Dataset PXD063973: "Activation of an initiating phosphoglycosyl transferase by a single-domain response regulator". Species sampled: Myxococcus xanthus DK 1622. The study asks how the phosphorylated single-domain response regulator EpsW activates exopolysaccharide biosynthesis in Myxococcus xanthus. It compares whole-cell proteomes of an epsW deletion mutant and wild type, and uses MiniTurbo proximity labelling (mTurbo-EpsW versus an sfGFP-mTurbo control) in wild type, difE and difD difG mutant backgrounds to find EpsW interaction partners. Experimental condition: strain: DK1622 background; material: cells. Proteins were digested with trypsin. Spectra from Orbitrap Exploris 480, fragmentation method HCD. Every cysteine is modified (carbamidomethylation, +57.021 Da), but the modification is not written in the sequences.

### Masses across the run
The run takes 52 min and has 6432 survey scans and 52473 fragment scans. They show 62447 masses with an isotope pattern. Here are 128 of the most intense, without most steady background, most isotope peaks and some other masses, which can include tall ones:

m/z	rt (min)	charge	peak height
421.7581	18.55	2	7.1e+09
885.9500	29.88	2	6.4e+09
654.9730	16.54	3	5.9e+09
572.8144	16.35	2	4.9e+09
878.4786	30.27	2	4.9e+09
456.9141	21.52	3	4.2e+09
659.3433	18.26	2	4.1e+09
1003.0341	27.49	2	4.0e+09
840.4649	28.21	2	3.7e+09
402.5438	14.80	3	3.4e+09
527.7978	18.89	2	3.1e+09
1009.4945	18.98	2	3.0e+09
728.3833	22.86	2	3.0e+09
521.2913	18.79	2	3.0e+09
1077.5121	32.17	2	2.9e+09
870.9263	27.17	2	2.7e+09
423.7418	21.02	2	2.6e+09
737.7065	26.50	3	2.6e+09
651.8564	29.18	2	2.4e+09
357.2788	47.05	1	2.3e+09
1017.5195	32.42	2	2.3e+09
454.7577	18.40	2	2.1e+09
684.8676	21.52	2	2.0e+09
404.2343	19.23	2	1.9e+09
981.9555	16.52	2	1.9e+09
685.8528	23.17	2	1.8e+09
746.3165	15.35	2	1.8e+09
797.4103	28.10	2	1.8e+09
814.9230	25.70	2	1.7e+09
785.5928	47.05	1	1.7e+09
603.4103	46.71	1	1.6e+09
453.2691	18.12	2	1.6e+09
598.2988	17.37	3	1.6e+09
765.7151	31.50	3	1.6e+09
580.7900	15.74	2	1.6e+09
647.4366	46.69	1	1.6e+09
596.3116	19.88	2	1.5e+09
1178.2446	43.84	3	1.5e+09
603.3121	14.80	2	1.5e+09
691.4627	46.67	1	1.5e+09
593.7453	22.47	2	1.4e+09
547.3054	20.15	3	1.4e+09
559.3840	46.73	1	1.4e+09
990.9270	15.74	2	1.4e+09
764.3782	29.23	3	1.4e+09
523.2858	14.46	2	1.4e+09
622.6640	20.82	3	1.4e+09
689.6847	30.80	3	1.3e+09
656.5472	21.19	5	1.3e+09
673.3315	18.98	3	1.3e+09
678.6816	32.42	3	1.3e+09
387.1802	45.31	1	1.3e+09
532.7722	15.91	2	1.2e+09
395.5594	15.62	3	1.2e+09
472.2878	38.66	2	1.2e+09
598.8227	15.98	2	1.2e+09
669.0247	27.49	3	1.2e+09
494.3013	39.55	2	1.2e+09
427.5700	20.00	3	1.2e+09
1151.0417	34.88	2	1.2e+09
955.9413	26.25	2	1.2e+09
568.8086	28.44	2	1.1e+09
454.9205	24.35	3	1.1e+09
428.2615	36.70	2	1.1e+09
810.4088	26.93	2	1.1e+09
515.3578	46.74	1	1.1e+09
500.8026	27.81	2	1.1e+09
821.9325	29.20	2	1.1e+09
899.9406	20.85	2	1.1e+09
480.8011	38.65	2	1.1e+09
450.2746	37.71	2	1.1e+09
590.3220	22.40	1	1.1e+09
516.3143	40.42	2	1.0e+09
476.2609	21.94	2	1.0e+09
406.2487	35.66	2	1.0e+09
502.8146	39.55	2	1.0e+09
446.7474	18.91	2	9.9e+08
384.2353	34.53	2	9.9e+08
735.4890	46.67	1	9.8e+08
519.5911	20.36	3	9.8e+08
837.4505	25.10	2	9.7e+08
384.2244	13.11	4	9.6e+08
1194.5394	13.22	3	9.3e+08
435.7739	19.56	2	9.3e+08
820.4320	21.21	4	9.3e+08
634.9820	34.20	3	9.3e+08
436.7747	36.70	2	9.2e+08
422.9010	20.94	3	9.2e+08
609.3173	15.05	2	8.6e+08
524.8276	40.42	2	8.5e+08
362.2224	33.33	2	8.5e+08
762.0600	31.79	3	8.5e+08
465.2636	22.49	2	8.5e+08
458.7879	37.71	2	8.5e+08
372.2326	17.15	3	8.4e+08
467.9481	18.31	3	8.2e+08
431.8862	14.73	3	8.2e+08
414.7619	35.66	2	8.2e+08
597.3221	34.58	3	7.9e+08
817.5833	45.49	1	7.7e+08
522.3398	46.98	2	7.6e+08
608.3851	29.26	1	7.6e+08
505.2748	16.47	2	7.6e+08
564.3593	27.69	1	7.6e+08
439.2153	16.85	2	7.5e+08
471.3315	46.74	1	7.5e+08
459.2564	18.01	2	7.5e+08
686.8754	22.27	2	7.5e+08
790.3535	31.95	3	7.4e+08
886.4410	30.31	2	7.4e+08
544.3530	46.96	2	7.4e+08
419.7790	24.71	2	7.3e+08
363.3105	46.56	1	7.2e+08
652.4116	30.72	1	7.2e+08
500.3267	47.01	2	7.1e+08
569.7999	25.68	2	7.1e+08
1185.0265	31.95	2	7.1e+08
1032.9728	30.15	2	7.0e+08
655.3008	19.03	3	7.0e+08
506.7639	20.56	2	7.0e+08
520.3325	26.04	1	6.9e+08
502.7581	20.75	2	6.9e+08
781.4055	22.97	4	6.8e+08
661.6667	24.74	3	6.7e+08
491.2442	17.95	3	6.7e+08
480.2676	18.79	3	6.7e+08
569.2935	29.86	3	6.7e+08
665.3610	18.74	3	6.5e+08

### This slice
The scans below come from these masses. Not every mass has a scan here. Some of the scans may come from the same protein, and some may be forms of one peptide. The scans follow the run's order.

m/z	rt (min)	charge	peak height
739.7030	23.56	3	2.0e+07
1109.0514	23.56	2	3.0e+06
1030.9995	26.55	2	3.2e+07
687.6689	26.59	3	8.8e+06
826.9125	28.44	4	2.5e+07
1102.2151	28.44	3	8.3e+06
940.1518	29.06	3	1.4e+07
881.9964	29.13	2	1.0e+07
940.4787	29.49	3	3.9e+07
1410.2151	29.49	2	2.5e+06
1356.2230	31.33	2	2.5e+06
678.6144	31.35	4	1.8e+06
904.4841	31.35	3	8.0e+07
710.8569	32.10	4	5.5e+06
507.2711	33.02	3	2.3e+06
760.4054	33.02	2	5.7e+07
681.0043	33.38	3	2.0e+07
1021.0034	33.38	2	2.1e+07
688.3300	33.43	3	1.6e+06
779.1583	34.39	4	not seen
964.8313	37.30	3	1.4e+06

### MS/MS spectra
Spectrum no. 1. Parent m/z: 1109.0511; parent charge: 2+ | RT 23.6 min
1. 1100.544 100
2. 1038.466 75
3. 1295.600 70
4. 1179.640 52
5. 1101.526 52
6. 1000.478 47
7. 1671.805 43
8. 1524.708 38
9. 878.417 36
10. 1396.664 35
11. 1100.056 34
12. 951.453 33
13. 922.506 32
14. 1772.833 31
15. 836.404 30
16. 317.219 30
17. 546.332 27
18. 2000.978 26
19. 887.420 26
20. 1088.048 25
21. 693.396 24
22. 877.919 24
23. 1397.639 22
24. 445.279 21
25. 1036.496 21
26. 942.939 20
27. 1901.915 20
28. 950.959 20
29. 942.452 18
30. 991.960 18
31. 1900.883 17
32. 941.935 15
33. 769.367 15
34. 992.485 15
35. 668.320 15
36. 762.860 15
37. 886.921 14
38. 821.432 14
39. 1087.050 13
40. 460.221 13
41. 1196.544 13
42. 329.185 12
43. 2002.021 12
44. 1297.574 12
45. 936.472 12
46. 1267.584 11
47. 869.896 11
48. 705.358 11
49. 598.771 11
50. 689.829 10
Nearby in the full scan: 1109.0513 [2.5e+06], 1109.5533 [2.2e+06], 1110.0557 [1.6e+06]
Ranking:
1) RYGYQTGPDSAVTQFTQVAK | 0.99
Protein: TonB-dependent transporter Oar (oar, P38370)
Annotated peaks: 317.219 [y3], 329.185 [int. VTQ], 445.279 [y4], 546.332 [y5], 598.771 [b11(2+)], 668.320 [b5], 689.829 [b13-H2O(2+)], 693.396 [y6], 762.860 [b14(2+)], 769.367 [b6], 836.404 [b15(2+)], 877.919 [b16-H2O(2+)], 878.417 [b16-NH3(2+)], 886.921 [b16(2+)], 887.420 [b16(2+) M+1], 922.506 [y8], 941.935 [b17-H2O(2+)], 950.959 [b17(2+)], 951.453 [b17(2+) M+1], 991.960 [b18-NH3(2+)], 1000.478 [b18(2+)], 1038.466 [b9], 1100.056 [parent-H2O(2+)], 1100.544 [parent-NH3(2+)], 1179.640 [y11], 1196.544 [b11], 1295.600 [b12], 1396.664 [b13], 1524.708 [b14], 1671.805 [b15], 1772.833 [b16], 1900.883 [b17]

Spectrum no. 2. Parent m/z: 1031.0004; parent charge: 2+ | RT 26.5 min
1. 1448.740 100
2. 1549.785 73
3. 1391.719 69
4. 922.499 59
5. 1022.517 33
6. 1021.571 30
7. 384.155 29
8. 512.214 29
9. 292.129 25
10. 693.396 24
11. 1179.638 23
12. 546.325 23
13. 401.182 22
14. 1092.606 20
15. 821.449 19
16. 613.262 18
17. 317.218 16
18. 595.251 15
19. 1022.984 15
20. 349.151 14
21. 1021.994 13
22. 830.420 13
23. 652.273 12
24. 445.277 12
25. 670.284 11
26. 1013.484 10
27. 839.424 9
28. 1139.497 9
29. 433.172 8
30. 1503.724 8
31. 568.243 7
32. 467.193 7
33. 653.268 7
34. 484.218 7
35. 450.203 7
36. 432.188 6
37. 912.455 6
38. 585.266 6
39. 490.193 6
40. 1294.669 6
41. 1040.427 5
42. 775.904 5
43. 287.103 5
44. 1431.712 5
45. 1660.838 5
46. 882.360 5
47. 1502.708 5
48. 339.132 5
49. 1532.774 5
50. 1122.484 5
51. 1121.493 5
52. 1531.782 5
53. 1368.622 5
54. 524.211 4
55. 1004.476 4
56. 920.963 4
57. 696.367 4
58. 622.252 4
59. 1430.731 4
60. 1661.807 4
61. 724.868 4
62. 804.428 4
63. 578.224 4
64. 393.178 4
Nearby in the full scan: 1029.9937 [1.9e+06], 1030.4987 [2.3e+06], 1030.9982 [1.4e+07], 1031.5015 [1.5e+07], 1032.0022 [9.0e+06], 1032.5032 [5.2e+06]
Against scan 1, this peptide measures about 156.10 Da lighter. The peaks in common include scan 1's y3, y4, y5, y6, y8 and y11. Moved by the same mass: that scan's b5 to 512.214 (b4 here), b6 to 613.262 (b5 here), b9 to 882.360 (b8 here), b11 to 1040.427 (b10 here), b12 to 1139.497 (b11 here).
Ranking:
1) YGYQTGPDSAVTQFTQVAK | 0.99
Protein: TonB-dependent transporter Oar (oar, P38370)
Annotated peaks: 292.129 [int. YQ], 317.218 [y3], 349.151 [int. GYQ], 384.155 [b3], 393.178 [int. YQT], 445.277 [y4], 484.218 [a4], 512.214 [b4], 546.325 [y5], 585.266 [a5], 595.251 [b5-H2O], 613.262 [b5], 652.273 [b6-H2O], 670.284 [b6], 693.396 [y6], 696.367 [y13(2+)], 724.868 [y14(2+)], 804.428 [y7-NH3], 821.449 [y7], 830.420 [y16-H2O(2+)], 839.424 [y16(2+)], 882.360 [b8], 920.963 [y17(2+)], 922.499 [y8], 1021.571 [y9], 1021.994 [parent-H2O(2+)], 1040.427 [b10], 1092.606 [y10], 1121.493 [b11-H2O], 1122.484 [b11-NH3], 1139.497 [b11], 1179.638 [y11], 1294.669 [y12], 1391.719 [y13], 1430.731 [y14-H2O], 1431.712 [y14-NH3], 1448.740 [y14], 1531.782 [y15-H2O], 1532.774 [y15-NH3], 1549.785 [y15]

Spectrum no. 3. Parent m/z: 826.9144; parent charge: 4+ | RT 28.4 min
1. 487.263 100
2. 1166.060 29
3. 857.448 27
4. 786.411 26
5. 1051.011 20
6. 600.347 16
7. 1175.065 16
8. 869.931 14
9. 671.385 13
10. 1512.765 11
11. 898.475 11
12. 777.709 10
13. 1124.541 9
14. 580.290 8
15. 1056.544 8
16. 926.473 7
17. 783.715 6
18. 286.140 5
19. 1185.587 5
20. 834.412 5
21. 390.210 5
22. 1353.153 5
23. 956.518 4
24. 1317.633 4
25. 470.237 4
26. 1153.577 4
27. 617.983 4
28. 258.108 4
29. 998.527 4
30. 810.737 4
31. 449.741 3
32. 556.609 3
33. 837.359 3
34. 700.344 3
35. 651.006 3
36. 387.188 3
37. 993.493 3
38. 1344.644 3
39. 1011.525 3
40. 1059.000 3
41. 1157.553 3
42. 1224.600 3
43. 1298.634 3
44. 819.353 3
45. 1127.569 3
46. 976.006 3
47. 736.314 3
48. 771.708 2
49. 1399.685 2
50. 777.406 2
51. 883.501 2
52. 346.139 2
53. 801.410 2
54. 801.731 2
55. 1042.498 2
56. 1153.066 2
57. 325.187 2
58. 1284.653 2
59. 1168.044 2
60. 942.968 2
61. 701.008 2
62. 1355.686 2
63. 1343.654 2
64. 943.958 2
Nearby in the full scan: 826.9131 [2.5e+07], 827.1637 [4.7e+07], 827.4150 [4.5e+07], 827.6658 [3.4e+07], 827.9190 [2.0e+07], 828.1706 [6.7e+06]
Ranking:
1) TLNALRVDDEGNTIKDETDFTVADAIPGSAR | 0.99
Protein: TonB-dependent transporter Oar (oar, P38370)
Annotated peaks: 258.108 [int. ADA], 286.140 [int. VAD], 387.188 [int. TVAD], 390.210 [y4], 470.237 [y5-NH3], 487.263 [y5], 600.347 [y6], 671.385 [y7], 700.344 [b13(2+)], 701.008 [b19(3+)], 783.715 [b21(3+)], 786.411 [y8], 857.448 [y9], 869.931 [b16-NH3(2+)], 883.501 [b8], 942.968 [b17(2+)], 956.518 [y10], 993.493 [b18(2+)], 998.527 [b9], 1042.498 [b19-NH3(2+)], 1051.011 [b19(2+)], 1124.541 [b20(2+)], 1127.569 [b10], 1166.060 [b21-H2O(2+)], 1175.065 [b21(2+)], 1224.600 [b22(2+)], 1298.634 [b12], 1317.633 [b24(2+)], 1344.644 [b25-NH3(2+)], 1353.153 [b25(2+)], 1399.685 [b13], 1512.765 [b14]

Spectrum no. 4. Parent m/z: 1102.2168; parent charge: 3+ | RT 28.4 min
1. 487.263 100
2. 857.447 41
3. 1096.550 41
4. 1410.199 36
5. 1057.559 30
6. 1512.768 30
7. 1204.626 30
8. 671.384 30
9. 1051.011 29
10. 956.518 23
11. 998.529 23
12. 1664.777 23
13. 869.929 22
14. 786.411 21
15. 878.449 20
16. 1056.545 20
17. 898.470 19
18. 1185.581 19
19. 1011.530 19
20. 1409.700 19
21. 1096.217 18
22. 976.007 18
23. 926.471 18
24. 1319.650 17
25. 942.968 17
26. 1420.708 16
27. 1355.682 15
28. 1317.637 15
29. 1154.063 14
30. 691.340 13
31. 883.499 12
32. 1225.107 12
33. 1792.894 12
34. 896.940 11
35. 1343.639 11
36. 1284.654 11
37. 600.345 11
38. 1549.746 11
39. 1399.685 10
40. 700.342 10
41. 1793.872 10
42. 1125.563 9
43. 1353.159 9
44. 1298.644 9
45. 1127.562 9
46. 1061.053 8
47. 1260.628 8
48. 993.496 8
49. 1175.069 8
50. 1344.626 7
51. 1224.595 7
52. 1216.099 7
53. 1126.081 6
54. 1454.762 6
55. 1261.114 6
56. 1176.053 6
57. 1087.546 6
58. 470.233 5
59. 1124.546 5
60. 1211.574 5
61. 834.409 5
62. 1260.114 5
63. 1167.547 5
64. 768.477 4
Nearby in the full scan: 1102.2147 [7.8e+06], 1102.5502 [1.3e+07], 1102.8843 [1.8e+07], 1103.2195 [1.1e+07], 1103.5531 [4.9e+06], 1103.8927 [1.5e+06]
The same neutral mass as scan 3, at another charge and at about the same time. Recurring here: scan 3's b24(2+), b25(2+), y5, y6, y7, y8, y9 and y10.
Ranking:
1) TLNALRVDDEGNTIKDETDFTVADAIPGSAR | 0.99
Protein: TonB-dependent transporter Oar (oar, P38370)
Annotated peaks: 470.233 [y5-NH3], 487.263 [y5], 600.345 [y6], 671.384 [y7], 691.340 [b13-H2O(2+)], 700.342 [b13(2+)], 768.477 [b7], 786.411 [y8], 857.447 [y9], 869.929 [b16-NH3(2+)], 878.449 [b16(2+)], 883.499 [b8], 896.940 [y17(2+)], 942.968 [b17(2+)], 956.518 [y10], 993.496 [b18(2+)], 998.529 [b9], 1051.011 [b19(2+)], 1057.559 [y11], 1096.217 [parent-H2O(3+)], 1096.550 [parent-NH3(3+)], 1124.546 [b20(2+)], 1127.562 [b10], 1154.063 [y22(2+)], 1167.547 [b11-NH3], 1175.069 [b21(2+)], 1204.626 [y12], 1211.574 [y23(2+)], 1216.099 [b22-NH3(2+)], 1224.595 [b22(2+)], 1225.107 [b22(2+) M+1], 1260.114 [b23(2+)], 1298.644 [b12], 1317.637 [b24(2+)], 1319.650 [y13], 1344.626 [b25-NH3(2+)], 1353.159 [b25(2+)], 1399.685 [b13], 1409.700 [b26(2+)], 1410.199 [b26(2+) M+1], 1420.708 [y14], 1512.768 [b14], 1549.746 [y15], 1664.777 [y16], 1792.894 [y17]

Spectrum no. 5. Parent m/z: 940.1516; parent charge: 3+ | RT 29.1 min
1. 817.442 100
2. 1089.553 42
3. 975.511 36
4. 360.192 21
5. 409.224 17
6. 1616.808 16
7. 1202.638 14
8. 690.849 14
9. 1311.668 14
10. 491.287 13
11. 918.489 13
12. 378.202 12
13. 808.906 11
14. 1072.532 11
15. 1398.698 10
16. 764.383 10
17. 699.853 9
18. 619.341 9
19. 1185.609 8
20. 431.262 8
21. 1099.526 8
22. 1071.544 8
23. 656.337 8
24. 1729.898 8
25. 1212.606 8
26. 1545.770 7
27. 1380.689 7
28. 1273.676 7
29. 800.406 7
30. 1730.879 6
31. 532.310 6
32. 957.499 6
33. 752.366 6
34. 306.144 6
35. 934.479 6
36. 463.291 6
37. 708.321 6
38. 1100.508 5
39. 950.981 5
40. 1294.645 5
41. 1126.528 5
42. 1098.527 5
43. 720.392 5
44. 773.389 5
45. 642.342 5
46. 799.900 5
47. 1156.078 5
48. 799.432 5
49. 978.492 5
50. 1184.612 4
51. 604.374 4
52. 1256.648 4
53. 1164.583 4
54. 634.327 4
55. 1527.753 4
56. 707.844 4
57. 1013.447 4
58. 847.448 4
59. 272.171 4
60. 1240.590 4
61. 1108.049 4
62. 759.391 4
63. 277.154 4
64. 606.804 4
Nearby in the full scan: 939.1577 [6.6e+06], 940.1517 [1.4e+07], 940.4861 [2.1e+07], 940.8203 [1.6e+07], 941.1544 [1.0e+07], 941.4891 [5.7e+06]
Ranking:
1) LTYLINQDHNVSFALNGTPTSTGGLGK | 0.99
Protein: TonB-dependent transporter Oar (oar, P38370)
Annotated peaks: 277.154 [int. YL], 306.144 [int. SFA], 360.192 [b3-H2O], 378.202 [b3], 409.224 [y9(2+)], 431.262 [y5], 463.291 [a4], 491.287 [b4], 532.310 [y6], 604.374 [b5], 606.804 [b10(2+)], 619.341 [y7], 656.337 [b11(2+)], 690.849 [b12-H2O(2+)], 699.853 [b12(2+)], 720.392 [y8], 764.383 [b13-H2O(2+)], 773.389 [b13(2+)], 799.432 [y9-H2O], 799.900 [b14-H2O(2+)], 800.406 [b14-H2O(2+) M+1], 808.906 [b14(2+)], 817.442 [y9], 918.489 [y10], 934.479 [parent-NH3(3+)], 950.981 [b17(2+)], 957.499 [y11-H2O], 975.511 [y11], 1071.544 [y12-H2O], 1072.532 [y12-NH3], 1089.553 [y12], 1099.526 [y22-NH3(2+)], 1108.049 [y22(2+)], 1156.078 [y23-NH3(2+)], 1164.583 [y23(2+)], 1184.612 [a10], 1185.609 [y13-NH3], 1202.638 [y13], 1212.606 [b10], 1256.648 [y14-NH3], 1273.676 [y14], 1294.645 [b11-NH3], 1311.668 [b11], 1380.689 [b12-H2O], 1398.698 [b12], 1527.753 [b13-H2O], 1545.770 [b13], 1616.808 [b14], 1729.898 [b15]

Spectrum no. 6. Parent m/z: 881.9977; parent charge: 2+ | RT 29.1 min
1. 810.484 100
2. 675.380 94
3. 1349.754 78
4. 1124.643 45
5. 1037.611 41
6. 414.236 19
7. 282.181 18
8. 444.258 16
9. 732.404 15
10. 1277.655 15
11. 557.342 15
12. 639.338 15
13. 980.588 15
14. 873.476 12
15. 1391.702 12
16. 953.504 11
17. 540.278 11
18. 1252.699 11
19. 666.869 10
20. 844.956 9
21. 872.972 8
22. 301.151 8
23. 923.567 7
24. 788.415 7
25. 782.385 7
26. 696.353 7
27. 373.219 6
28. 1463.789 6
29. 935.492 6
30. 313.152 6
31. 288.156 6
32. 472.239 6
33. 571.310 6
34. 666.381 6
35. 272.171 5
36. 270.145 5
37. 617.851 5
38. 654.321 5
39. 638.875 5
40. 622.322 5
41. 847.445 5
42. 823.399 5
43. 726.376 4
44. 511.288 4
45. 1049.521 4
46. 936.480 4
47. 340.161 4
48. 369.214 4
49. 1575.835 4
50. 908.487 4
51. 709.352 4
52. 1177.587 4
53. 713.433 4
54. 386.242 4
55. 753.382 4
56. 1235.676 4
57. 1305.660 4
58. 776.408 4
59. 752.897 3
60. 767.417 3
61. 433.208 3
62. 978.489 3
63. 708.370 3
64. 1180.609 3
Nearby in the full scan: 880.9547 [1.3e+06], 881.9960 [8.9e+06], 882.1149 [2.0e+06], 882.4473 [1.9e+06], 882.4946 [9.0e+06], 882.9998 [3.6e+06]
Ranking:
1) LSVNPQSGGLPGVLATRP | 0.99
Protein: TonB-dependent transporter Oar (oar, P38370)
Annotated peaks: 272.171 [y2], 282.181 [b3-H2O], 301.151 [int. SVN], 313.152 [int. PQS], 340.161 [int. NPQ], 373.219 [y3], 386.242 [a4], 414.236 [b4], 444.258 [y4], 511.288 [b5], 540.278 [int. PQSGGL], 557.342 [y5], 617.851 [y13-H2O(2+)], 622.322 [b6-NH3], 666.381 [y14-H2O(2+)], 666.869 [y14-NH3(2+)], 675.380 [y14(2+)], 708.370 [b7-H2O], 709.352 [b7-NH3], 713.433 [y7], 726.376 [b7], 732.404 [y15(2+)], 810.484 [y8], 823.399 [b9-NH3], 873.476 [parent-NH3(2+)], 923.567 [y9], 935.492 [b10-H2O], 936.480 [b10-NH3], 953.504 [b10], 980.588 [y10], 1037.611 [y11], 1124.643 [y12], 1235.676 [y13-NH3], 1252.699 [y13], 1349.754 [y14], 1463.789 [y15]

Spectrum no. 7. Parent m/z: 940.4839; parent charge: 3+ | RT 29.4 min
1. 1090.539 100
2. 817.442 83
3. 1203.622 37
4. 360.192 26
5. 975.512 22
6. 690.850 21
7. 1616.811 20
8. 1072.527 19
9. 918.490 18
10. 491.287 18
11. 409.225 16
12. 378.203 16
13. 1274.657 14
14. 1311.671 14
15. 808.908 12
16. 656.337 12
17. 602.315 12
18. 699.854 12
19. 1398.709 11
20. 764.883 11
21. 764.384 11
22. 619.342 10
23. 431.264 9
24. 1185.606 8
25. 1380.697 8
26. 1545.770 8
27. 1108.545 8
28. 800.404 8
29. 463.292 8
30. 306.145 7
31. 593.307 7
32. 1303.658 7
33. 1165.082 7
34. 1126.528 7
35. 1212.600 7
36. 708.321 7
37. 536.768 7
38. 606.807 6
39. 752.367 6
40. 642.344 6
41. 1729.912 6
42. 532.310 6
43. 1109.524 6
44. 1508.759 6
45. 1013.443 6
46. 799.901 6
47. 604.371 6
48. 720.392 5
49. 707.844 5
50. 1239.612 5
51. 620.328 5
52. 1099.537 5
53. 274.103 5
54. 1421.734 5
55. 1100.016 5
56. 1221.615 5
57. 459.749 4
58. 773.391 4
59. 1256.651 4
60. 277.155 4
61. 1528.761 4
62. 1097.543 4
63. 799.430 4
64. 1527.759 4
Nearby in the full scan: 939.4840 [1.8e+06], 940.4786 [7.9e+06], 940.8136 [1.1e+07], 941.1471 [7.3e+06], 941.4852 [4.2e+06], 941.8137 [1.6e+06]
Against scan 5, this peptide measures about 1.00 Da heavier. The peaks in common include scan 5's y5, y6, y7, y8, y9, y9(2+), y10 and y11. Shifted by that mass, divided by the ion's charge: scan 5's y12 to 1090.539, y13 to 1203.622, y14 to 1274.657, y23(2+) to 1165.082.
Ranking:
1) LTYLINQDHNVSFALN(deam)GTPTSTGGLGK | 0.90
Protein: TonB-dependent transporter Oar (oar, P38370)
Annotated peaks: 274.103 [int. N(deam)GT], 277.155 [int. YL], 306.145 [int. SFA], 360.192 [b3-H2O], 378.203 [b3], 409.225 [y9(2+)], 431.264 [y5], 459.749 [y10(2+)], 463.292 [a4], 491.287 [b4], 532.310 [y6], 536.768 [y12-H2O(2+)], 593.307 [y13-H2O(2+)], 602.315 [y13(2+)], 604.371 [b5], 606.807 [b10(2+)], 619.342 [y7], 656.337 [b11(2+)], 690.850 [b12-H2O(2+)], 699.854 [b12(2+)], 720.392 [y8], 764.384 [b13-H2O(2+)], 764.883 [b13-NH3(2+)], 773.391 [b13(2+)], 799.430 [y9-H2O], 799.901 [b14-H2O(2+)], 800.404 [b14-H2O(2+) M+1], 808.908 [b14(2+)], 817.442 [y9], 918.490 [y10], 975.512 [y11], 1072.527 [y12-H2O], 1090.539 [y12], 1099.537 [y22-H2O(2+)], 1100.016 [y22-NH3(2+)], 1165.082 [y23(2+)], 1185.606 [y13-H2O], 1203.622 [y13], 1212.600 [b10], 1221.615 [y24(2+)], 1256.651 [y14-H2O], 1274.657 [y14], 1311.671 [b11], 1380.697 [b12-H2O], 1398.709 [b12], 1421.734 [y15], 1508.759 [y16], 1527.759 [b13-H2O], 1528.761 [b13-H2O M+1], 1545.770 [b13], 1616.811 [b14]

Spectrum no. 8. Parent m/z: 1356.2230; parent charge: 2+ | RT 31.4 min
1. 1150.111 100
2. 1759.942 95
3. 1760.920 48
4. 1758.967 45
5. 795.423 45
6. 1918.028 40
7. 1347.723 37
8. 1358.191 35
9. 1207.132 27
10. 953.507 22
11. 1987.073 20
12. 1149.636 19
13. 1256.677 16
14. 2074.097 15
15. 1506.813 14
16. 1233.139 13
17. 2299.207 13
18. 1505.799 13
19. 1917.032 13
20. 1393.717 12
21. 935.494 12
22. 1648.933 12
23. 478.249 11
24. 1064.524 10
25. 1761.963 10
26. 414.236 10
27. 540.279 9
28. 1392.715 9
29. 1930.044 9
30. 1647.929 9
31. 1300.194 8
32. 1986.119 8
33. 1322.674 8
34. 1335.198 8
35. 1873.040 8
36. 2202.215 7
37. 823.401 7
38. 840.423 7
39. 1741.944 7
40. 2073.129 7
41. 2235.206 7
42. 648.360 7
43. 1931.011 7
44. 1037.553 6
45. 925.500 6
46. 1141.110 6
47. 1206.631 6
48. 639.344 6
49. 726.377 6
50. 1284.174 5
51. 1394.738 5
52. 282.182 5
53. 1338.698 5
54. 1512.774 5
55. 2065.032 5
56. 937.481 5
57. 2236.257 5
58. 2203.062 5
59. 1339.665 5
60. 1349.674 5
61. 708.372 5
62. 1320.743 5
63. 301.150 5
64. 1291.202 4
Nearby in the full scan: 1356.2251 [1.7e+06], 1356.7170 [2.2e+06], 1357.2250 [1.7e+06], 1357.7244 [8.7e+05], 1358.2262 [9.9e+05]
Relative to scan 6, this peptide measures about 948.45 Da heavier. Recurring here: that scan's b4, b7 and b10. Shifted by that mass: that scan's y4 to 1392.715 (y13 here), y5 to 1505.799 (y14 here), y8 to 1758.967 (y17 here), y12 to 2073.129 (y21 here).
Ranking:
1) LSVNPQSGGLPGVLATRPGDFGLTETK | 0.90
Protein: TonB-dependent transporter Oar (oar, P38370)
Annotated peaks: 282.182 [b3-H2O], 301.150 [int. SVN], 414.236 [b4], 478.249 [y4], 540.279 [int. PQSGGL], 639.344 [b6], 648.360 [y6], 708.372 [b7-H2O], 726.377 [b7], 795.423 [y7], 823.401 [b9-NH3], 840.423 [b9], 935.494 [b10-H2O], 953.507 [b10], 1064.524 [y10], 1141.110 [y23-NH3(2+)], 1206.631 [b13], 1347.723 [parent-NH3(2+)], 1392.715 [y13], 1393.717 [y13 M+1], 1505.799 [y14], 1506.813 [y14 M+1], 1647.929 [b17], 1648.933 [b17 M+1], 1741.944 [y17-NH3], 1758.967 [y17], 1917.032 [b20], 2073.129 [y21]

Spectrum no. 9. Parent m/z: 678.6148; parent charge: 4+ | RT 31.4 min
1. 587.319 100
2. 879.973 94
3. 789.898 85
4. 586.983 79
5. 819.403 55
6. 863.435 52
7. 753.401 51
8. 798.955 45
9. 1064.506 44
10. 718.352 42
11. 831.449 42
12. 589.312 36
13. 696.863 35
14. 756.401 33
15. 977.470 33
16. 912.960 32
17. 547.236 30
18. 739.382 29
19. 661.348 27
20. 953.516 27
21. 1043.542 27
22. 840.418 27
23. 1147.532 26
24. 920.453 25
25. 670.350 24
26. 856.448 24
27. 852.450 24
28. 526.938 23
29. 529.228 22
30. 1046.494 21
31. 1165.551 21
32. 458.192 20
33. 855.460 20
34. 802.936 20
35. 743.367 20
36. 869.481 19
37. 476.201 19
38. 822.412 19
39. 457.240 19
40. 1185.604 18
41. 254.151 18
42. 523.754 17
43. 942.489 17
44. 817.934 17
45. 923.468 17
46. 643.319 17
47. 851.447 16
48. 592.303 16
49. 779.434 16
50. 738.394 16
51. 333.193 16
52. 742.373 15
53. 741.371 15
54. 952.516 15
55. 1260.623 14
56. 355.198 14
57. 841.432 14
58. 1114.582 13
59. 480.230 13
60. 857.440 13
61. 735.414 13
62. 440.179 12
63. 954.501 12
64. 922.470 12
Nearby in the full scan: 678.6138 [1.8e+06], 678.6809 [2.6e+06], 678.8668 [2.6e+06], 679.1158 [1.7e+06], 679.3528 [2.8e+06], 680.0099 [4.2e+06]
Ranking:
1) LSVNPQSGGLPGVLATRPGDFGLTETK | 0.90
Protein: TonB-dependent transporter Oar (oar, P38370)
Annotated peaks: 254.151 [int. PGV], 523.754 [y10-H2O(2+)], 586.983 [y17(3+)], 587.319 [y17(3+) M+1], 661.348 [y12(2+)], 696.863 [y13(2+)], 753.401 [y14(2+)], 802.936 [y15(2+)], 822.412 [b9-H2O], 831.449 [y16(2+)], 840.418 [b9], 879.973 [y17(2+)], 953.516 [b10]
Probably mixed in: INTQWLLTSGTTEANAWK [z=3] - 333.193 [y2], 457.240 [b4], 589.312 [y5], 643.319 [b5], 718.352 [y6], 756.401 [b6], 819.403 [y7], 920.453 [y8], 977.470 [y9], 1064.506 [y10], 1165.551 [y11]

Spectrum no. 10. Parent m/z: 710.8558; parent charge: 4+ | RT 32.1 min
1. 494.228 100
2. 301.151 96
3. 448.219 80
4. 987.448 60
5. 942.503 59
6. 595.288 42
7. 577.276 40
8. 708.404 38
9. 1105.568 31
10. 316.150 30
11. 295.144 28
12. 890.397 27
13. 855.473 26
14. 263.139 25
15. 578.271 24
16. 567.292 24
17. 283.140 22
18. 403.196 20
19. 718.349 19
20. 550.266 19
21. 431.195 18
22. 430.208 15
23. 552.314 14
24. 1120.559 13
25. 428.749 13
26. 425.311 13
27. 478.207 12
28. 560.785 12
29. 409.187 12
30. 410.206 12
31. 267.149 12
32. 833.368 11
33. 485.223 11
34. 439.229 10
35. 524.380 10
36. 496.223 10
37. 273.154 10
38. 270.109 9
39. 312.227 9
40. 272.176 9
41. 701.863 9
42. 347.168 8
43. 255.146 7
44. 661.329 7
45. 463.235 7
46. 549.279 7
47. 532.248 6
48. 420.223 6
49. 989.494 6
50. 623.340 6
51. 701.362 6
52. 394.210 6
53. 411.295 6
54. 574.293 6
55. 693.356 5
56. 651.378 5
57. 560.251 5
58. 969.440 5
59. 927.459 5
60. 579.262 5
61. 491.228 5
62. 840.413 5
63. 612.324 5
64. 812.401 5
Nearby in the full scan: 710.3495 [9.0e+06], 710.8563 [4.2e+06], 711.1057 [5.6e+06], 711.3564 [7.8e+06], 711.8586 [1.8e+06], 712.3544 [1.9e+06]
Ranking:
1) VLVDANLGWFHQTASTLPGDGSNLGDR | 0.90
Protein: TonB-dependent transporter Oar (oar, P38370)
Annotated peaks: 270.109 [int. PGD], 283.140 [int. QTA-H2O], 301.151 [int. QTA], 312.227 [b3], 347.168 [y3], 485.223 [y10-H2O(2+)], 494.228 [y10(2+)], 574.293 [y5], 661.329 [y6], 718.349 [y7], 833.368 [y8], 890.397 [y9], 969.440 [y10-H2O], 987.448 [y10]

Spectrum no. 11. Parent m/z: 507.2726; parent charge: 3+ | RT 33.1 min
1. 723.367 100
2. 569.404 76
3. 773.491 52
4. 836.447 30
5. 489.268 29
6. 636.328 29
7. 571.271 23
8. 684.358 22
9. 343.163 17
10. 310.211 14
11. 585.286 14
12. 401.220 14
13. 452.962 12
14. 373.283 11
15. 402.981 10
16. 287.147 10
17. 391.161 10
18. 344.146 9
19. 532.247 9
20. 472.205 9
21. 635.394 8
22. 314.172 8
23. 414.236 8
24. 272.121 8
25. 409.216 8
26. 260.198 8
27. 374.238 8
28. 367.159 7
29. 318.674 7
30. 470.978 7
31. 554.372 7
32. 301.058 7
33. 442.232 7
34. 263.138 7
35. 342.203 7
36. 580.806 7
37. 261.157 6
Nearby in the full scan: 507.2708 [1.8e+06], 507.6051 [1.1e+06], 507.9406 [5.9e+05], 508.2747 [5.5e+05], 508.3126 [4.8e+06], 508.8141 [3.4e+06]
Ranking:
1) AGVDVELLSFDQVK | 0.99
Protein: TonB-dependent transporter Oar (oar, P38370)
Annotated peaks: 314.172 [int. VDV], 318.674 [y5(2+)], 342.203 [int. VEL], 343.163 [b4], 344.146 [int. DVE], 374.238 [y3], 391.161 [int. FDQ], 414.236 [a5], 442.232 [b5], 489.268 [y4], 571.271 [b6], 580.806 [y10-NH3(2+)], 636.328 [y5], 684.358 [b7], 723.367 [y6], 836.447 [y7]

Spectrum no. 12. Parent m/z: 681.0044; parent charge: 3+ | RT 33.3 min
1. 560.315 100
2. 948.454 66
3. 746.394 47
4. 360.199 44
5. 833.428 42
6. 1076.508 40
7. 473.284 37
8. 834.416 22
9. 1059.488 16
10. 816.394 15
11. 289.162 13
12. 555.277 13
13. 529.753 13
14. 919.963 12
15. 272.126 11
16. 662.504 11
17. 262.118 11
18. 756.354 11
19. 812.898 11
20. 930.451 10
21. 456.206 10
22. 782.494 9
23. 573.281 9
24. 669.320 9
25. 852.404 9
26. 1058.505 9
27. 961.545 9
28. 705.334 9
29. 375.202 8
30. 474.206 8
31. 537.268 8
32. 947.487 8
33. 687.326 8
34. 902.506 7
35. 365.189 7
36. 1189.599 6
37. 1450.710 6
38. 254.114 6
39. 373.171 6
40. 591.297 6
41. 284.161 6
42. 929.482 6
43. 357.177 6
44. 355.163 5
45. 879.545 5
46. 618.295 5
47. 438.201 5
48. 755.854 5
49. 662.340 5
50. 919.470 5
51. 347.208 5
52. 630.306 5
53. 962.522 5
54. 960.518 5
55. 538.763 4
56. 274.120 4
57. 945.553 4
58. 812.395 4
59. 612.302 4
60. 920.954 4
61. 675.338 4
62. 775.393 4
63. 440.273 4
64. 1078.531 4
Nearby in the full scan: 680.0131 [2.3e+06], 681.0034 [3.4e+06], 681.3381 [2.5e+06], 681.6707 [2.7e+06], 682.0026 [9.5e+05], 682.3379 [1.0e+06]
Ranking:
1) TTSTTVGGFLQDSWSIANR | 0.99
Protein: TonB-dependent transporter Oar (oar, P38370)
Annotated peaks: 262.118 [int. GGF], 272.126 [b3-H2O], 274.120 [int. SW], 289.162 [y2], 357.177 [int. LQD], 360.199 [y3], 365.189 [y6-NH3(2+)], 373.171 [b4-H2O], 375.202 [int. GGFL], 473.284 [y4], 529.753 [y9-H2O(2+)], 538.763 [y9(2+)], 560.315 [y5], 591.297 [b6], 630.306 [b7-H2O], 687.326 [b8-H2O], 746.394 [y6], 775.393 [y14(2+)], 816.394 [y7-NH3], 833.428 [y7], 852.404 [b9], 919.963 [y17(2+)], 930.451 [y8-H2O], 947.487 [b10-H2O], 948.454 [y8], 1058.505 [y9-H2O], 1059.488 [y9-NH3], 1076.508 [y9], 1189.599 [y10], 1450.710 [y13]

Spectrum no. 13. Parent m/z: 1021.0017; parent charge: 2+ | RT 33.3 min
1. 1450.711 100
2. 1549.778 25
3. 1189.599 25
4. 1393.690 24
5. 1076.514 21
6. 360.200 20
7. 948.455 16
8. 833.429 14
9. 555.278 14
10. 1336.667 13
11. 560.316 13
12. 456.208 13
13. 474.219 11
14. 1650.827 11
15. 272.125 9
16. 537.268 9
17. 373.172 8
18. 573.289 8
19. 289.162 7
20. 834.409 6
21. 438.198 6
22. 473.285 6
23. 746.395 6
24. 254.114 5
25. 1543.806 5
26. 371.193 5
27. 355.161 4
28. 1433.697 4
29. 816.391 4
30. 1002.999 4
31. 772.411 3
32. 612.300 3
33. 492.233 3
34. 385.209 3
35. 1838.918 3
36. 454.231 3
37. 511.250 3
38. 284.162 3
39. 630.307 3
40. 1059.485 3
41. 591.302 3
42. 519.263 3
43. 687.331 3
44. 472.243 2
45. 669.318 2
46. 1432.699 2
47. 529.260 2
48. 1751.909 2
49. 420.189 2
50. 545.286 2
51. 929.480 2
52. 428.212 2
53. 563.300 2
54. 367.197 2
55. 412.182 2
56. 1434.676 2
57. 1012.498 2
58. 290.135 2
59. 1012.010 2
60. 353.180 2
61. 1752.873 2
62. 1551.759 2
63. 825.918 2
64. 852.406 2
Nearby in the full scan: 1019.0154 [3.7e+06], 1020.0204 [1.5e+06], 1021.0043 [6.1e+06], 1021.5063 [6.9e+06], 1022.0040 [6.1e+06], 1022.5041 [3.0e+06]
Same neutral mass as scan 12, at another charge and at about the same time. The peaks in common include that scan's y4, y5, y6, y7, y8, y9, y10 and y13.
Ranking:
1) TTSTTVGGFLQDSWSIANR | 0.99
Protein: TonB-dependent transporter Oar (oar, P38370)
Annotated peaks: 272.125 [b3-H2O], 289.162 [y2], 290.135 [b3], 360.200 [y3], 373.172 [b4-H2O], 473.285 [y4], 474.219 [b5-H2O], 492.233 [b5], 560.316 [y5], 573.289 [b6-H2O], 591.302 [b6], 630.307 [b7-H2O], 687.331 [b8-H2O], 746.395 [y6], 825.918 [y15(2+)], 833.429 [y7], 834.409 [b9-H2O], 852.406 [b9], 948.455 [y8], 1012.498 [parent-NH3(2+)], 1059.485 [y9-NH3], 1076.514 [y9], 1189.599 [y10], 1336.667 [y11], 1393.690 [y12], 1432.699 [y13-H2O], 1450.711 [y13], 1549.778 [y14], 1650.827 [y15], 1838.918 [y17]

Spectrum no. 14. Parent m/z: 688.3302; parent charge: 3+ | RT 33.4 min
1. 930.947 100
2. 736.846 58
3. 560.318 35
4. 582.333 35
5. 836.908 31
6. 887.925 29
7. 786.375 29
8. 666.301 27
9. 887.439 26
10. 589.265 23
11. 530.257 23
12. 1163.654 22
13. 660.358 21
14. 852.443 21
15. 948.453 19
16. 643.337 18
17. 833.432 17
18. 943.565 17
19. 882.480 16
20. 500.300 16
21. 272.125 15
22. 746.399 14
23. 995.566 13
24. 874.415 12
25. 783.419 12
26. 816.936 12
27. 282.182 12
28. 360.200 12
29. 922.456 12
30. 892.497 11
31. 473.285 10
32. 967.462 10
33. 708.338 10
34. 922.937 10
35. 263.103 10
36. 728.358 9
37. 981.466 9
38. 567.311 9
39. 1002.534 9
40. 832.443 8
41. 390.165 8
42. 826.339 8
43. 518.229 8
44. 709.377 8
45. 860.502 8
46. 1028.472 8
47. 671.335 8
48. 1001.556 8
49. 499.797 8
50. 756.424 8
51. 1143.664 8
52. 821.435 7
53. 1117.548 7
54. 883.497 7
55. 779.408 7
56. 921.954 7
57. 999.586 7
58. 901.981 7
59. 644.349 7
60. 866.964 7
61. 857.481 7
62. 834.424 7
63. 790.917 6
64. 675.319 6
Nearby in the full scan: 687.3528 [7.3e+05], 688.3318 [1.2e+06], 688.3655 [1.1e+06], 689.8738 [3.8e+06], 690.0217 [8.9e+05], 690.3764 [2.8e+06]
Relative to scan 12, this peptide measures about 21.98 Da heavier. Recurring here: scan 12's y3, y4, y5, y6 and y7. Shifted by that mass, divided by the ion's charge: scan 12's y14(2+) to 786.375, y17(2+) to 930.947.
Ranking:
1) TTSTTVGGFLQDSWSIANR + a sodium ion in place of a proton (+21.982 Da) (site open) | 0.90
Protein: TonB-dependent transporter Oar (oar, P38370)
Annotated peaks: 272.125 [b3-H2O], 360.200 [y3], 473.285 [y4], 560.318 [y5], 708.338 [y12(2+)], 736.846 [y13(2+)], 746.399 [y6], 786.375 [y14(2+)], 833.432 [y7], 836.908 [y15(2+)], 887.439 [y16(2+)], 921.954 [y17-H2O(2+)], 922.456 [y17-H2O(2+) M+1], 930.947 [y17(2+)], 981.466 [y18(2+)]

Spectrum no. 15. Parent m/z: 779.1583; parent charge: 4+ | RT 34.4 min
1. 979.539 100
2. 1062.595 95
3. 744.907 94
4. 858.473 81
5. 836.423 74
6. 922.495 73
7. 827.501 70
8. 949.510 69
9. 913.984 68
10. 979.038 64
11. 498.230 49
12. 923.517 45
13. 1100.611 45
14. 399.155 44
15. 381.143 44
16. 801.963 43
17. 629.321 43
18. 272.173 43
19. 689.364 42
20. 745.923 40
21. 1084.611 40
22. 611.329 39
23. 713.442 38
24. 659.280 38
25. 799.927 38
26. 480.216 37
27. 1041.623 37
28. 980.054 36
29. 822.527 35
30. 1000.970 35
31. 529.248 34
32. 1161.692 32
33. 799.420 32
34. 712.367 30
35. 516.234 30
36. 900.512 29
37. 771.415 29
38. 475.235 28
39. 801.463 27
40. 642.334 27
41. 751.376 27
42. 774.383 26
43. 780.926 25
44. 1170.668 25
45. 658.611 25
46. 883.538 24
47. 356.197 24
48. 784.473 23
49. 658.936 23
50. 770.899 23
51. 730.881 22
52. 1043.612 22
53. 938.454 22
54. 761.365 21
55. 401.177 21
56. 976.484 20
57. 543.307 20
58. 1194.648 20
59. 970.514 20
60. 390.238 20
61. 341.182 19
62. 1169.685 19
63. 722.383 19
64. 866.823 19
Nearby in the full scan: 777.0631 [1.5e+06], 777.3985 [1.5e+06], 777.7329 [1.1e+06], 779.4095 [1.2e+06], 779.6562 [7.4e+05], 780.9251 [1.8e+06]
Ranking:
1) EEGTVITGQNQLQNLGDFGATLGGPILKDK | 0.90
Protein: TonB-dependent transporter Oar (oar, P38370)
Annotated peaks: 390.238 [y3], 399.155 [b4-H2O], 401.177 [int. TGQN], 516.234 [b5], 629.321 [b6], 713.442 [y6], 744.907 [y15(2+)], 801.463 [y16(2+)], 801.963 [y16(2+) M+1], 827.501 [y8], 858.473 [y17(2+)], 913.984 [y18-NH3(2+)], 922.495 [y18(2+)], 970.514 [y19-NH3(2+)], 979.038 [y19(2+)], 979.539 [y19(2+) M+1], 1041.623 [y10], 1169.685 [y12]

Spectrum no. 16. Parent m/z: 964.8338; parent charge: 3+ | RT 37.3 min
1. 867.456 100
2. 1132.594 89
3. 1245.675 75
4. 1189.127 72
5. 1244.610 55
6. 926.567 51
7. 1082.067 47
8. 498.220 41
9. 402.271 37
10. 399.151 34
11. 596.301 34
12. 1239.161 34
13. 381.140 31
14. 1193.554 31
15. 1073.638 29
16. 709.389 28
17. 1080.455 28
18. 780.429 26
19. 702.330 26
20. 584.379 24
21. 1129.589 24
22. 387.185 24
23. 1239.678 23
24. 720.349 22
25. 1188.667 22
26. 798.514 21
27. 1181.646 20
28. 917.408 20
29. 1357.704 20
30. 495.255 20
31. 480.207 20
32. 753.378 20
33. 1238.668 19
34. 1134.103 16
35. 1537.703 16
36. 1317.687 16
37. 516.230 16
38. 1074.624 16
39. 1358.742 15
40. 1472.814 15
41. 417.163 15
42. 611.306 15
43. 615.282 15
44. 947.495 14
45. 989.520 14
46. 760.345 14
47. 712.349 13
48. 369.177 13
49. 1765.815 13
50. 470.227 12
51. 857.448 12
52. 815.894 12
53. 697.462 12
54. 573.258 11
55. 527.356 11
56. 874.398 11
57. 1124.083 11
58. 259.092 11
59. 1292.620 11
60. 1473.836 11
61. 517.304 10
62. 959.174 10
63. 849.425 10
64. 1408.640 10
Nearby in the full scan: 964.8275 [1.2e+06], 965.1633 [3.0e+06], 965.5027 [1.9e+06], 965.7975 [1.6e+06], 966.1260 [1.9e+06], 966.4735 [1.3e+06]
Ranking: none found

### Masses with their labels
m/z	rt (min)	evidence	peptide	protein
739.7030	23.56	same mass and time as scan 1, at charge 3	RYGYQTGPDSAVTQFTQVAK	oar
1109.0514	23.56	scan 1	RYGYQTGPDSAVTQFTQVAK	oar
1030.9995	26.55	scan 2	YGYQTGPDSAVTQFTQVAK	oar
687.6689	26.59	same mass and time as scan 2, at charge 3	YGYQTGPDSAVTQFTQVAK	oar
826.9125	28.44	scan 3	TLNALRVDDEGNTIKDETDFTVADAIPGSAR	oar
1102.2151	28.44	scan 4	TLNALRVDDEGNTIKDETDFTVADAIPGSAR	oar
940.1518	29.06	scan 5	LTYLINQDHNVSFALNGTPTSTGGLGK	oar
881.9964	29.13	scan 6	LSVNPQSGGLPGVLATRP	oar
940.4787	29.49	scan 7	LTYLINQDHNVSFALN(deam)GTPTSTGGLGK	oar
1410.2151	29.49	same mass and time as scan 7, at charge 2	LTYLINQDHNVSFALN(deam)GTPTSTGGLGK	oar
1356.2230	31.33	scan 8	LSVNPQSGGLPGVLATRPGDFGLTETK	oar
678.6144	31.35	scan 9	LSVNPQSGGLPGVLATRPGDFGLTETK	oar
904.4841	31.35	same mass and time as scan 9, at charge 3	LSVNPQSGGLPGVLATRPGDFGLTETK	oar
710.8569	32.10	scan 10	VLVDANLGWFHQTASTLPGDGSNLGDR	oar
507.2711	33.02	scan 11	AGVDVELLSFDQVK	oar
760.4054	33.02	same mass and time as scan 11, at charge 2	AGVDVELLSFDQVK	oar
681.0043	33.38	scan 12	TTSTTVGGFLQDSWSIANR	oar
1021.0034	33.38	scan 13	TTSTTVGGFLQDSWSIANR	oar
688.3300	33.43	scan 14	TTSTTVGGFLQDSWSIANR, carrying a sodium ion in place of a proton (+21.982 Da) at an undetermined site	oar
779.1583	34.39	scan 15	EEGTVITGQNQLQNLGDFGATLGGPILKDK	oar
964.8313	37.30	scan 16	unknown	-

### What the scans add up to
- Scans 1, 2, 3, 4, 5, 6, 7, 8, 9, 10, 11, 12, 13, 14 and 15: 10 peptides of TonB-dependent transporter Oar (oar, P38370). These scans cover residues 271-300, 319-349, 364-417, 436-462, 545-558 and 586-624 of its 1061 residues.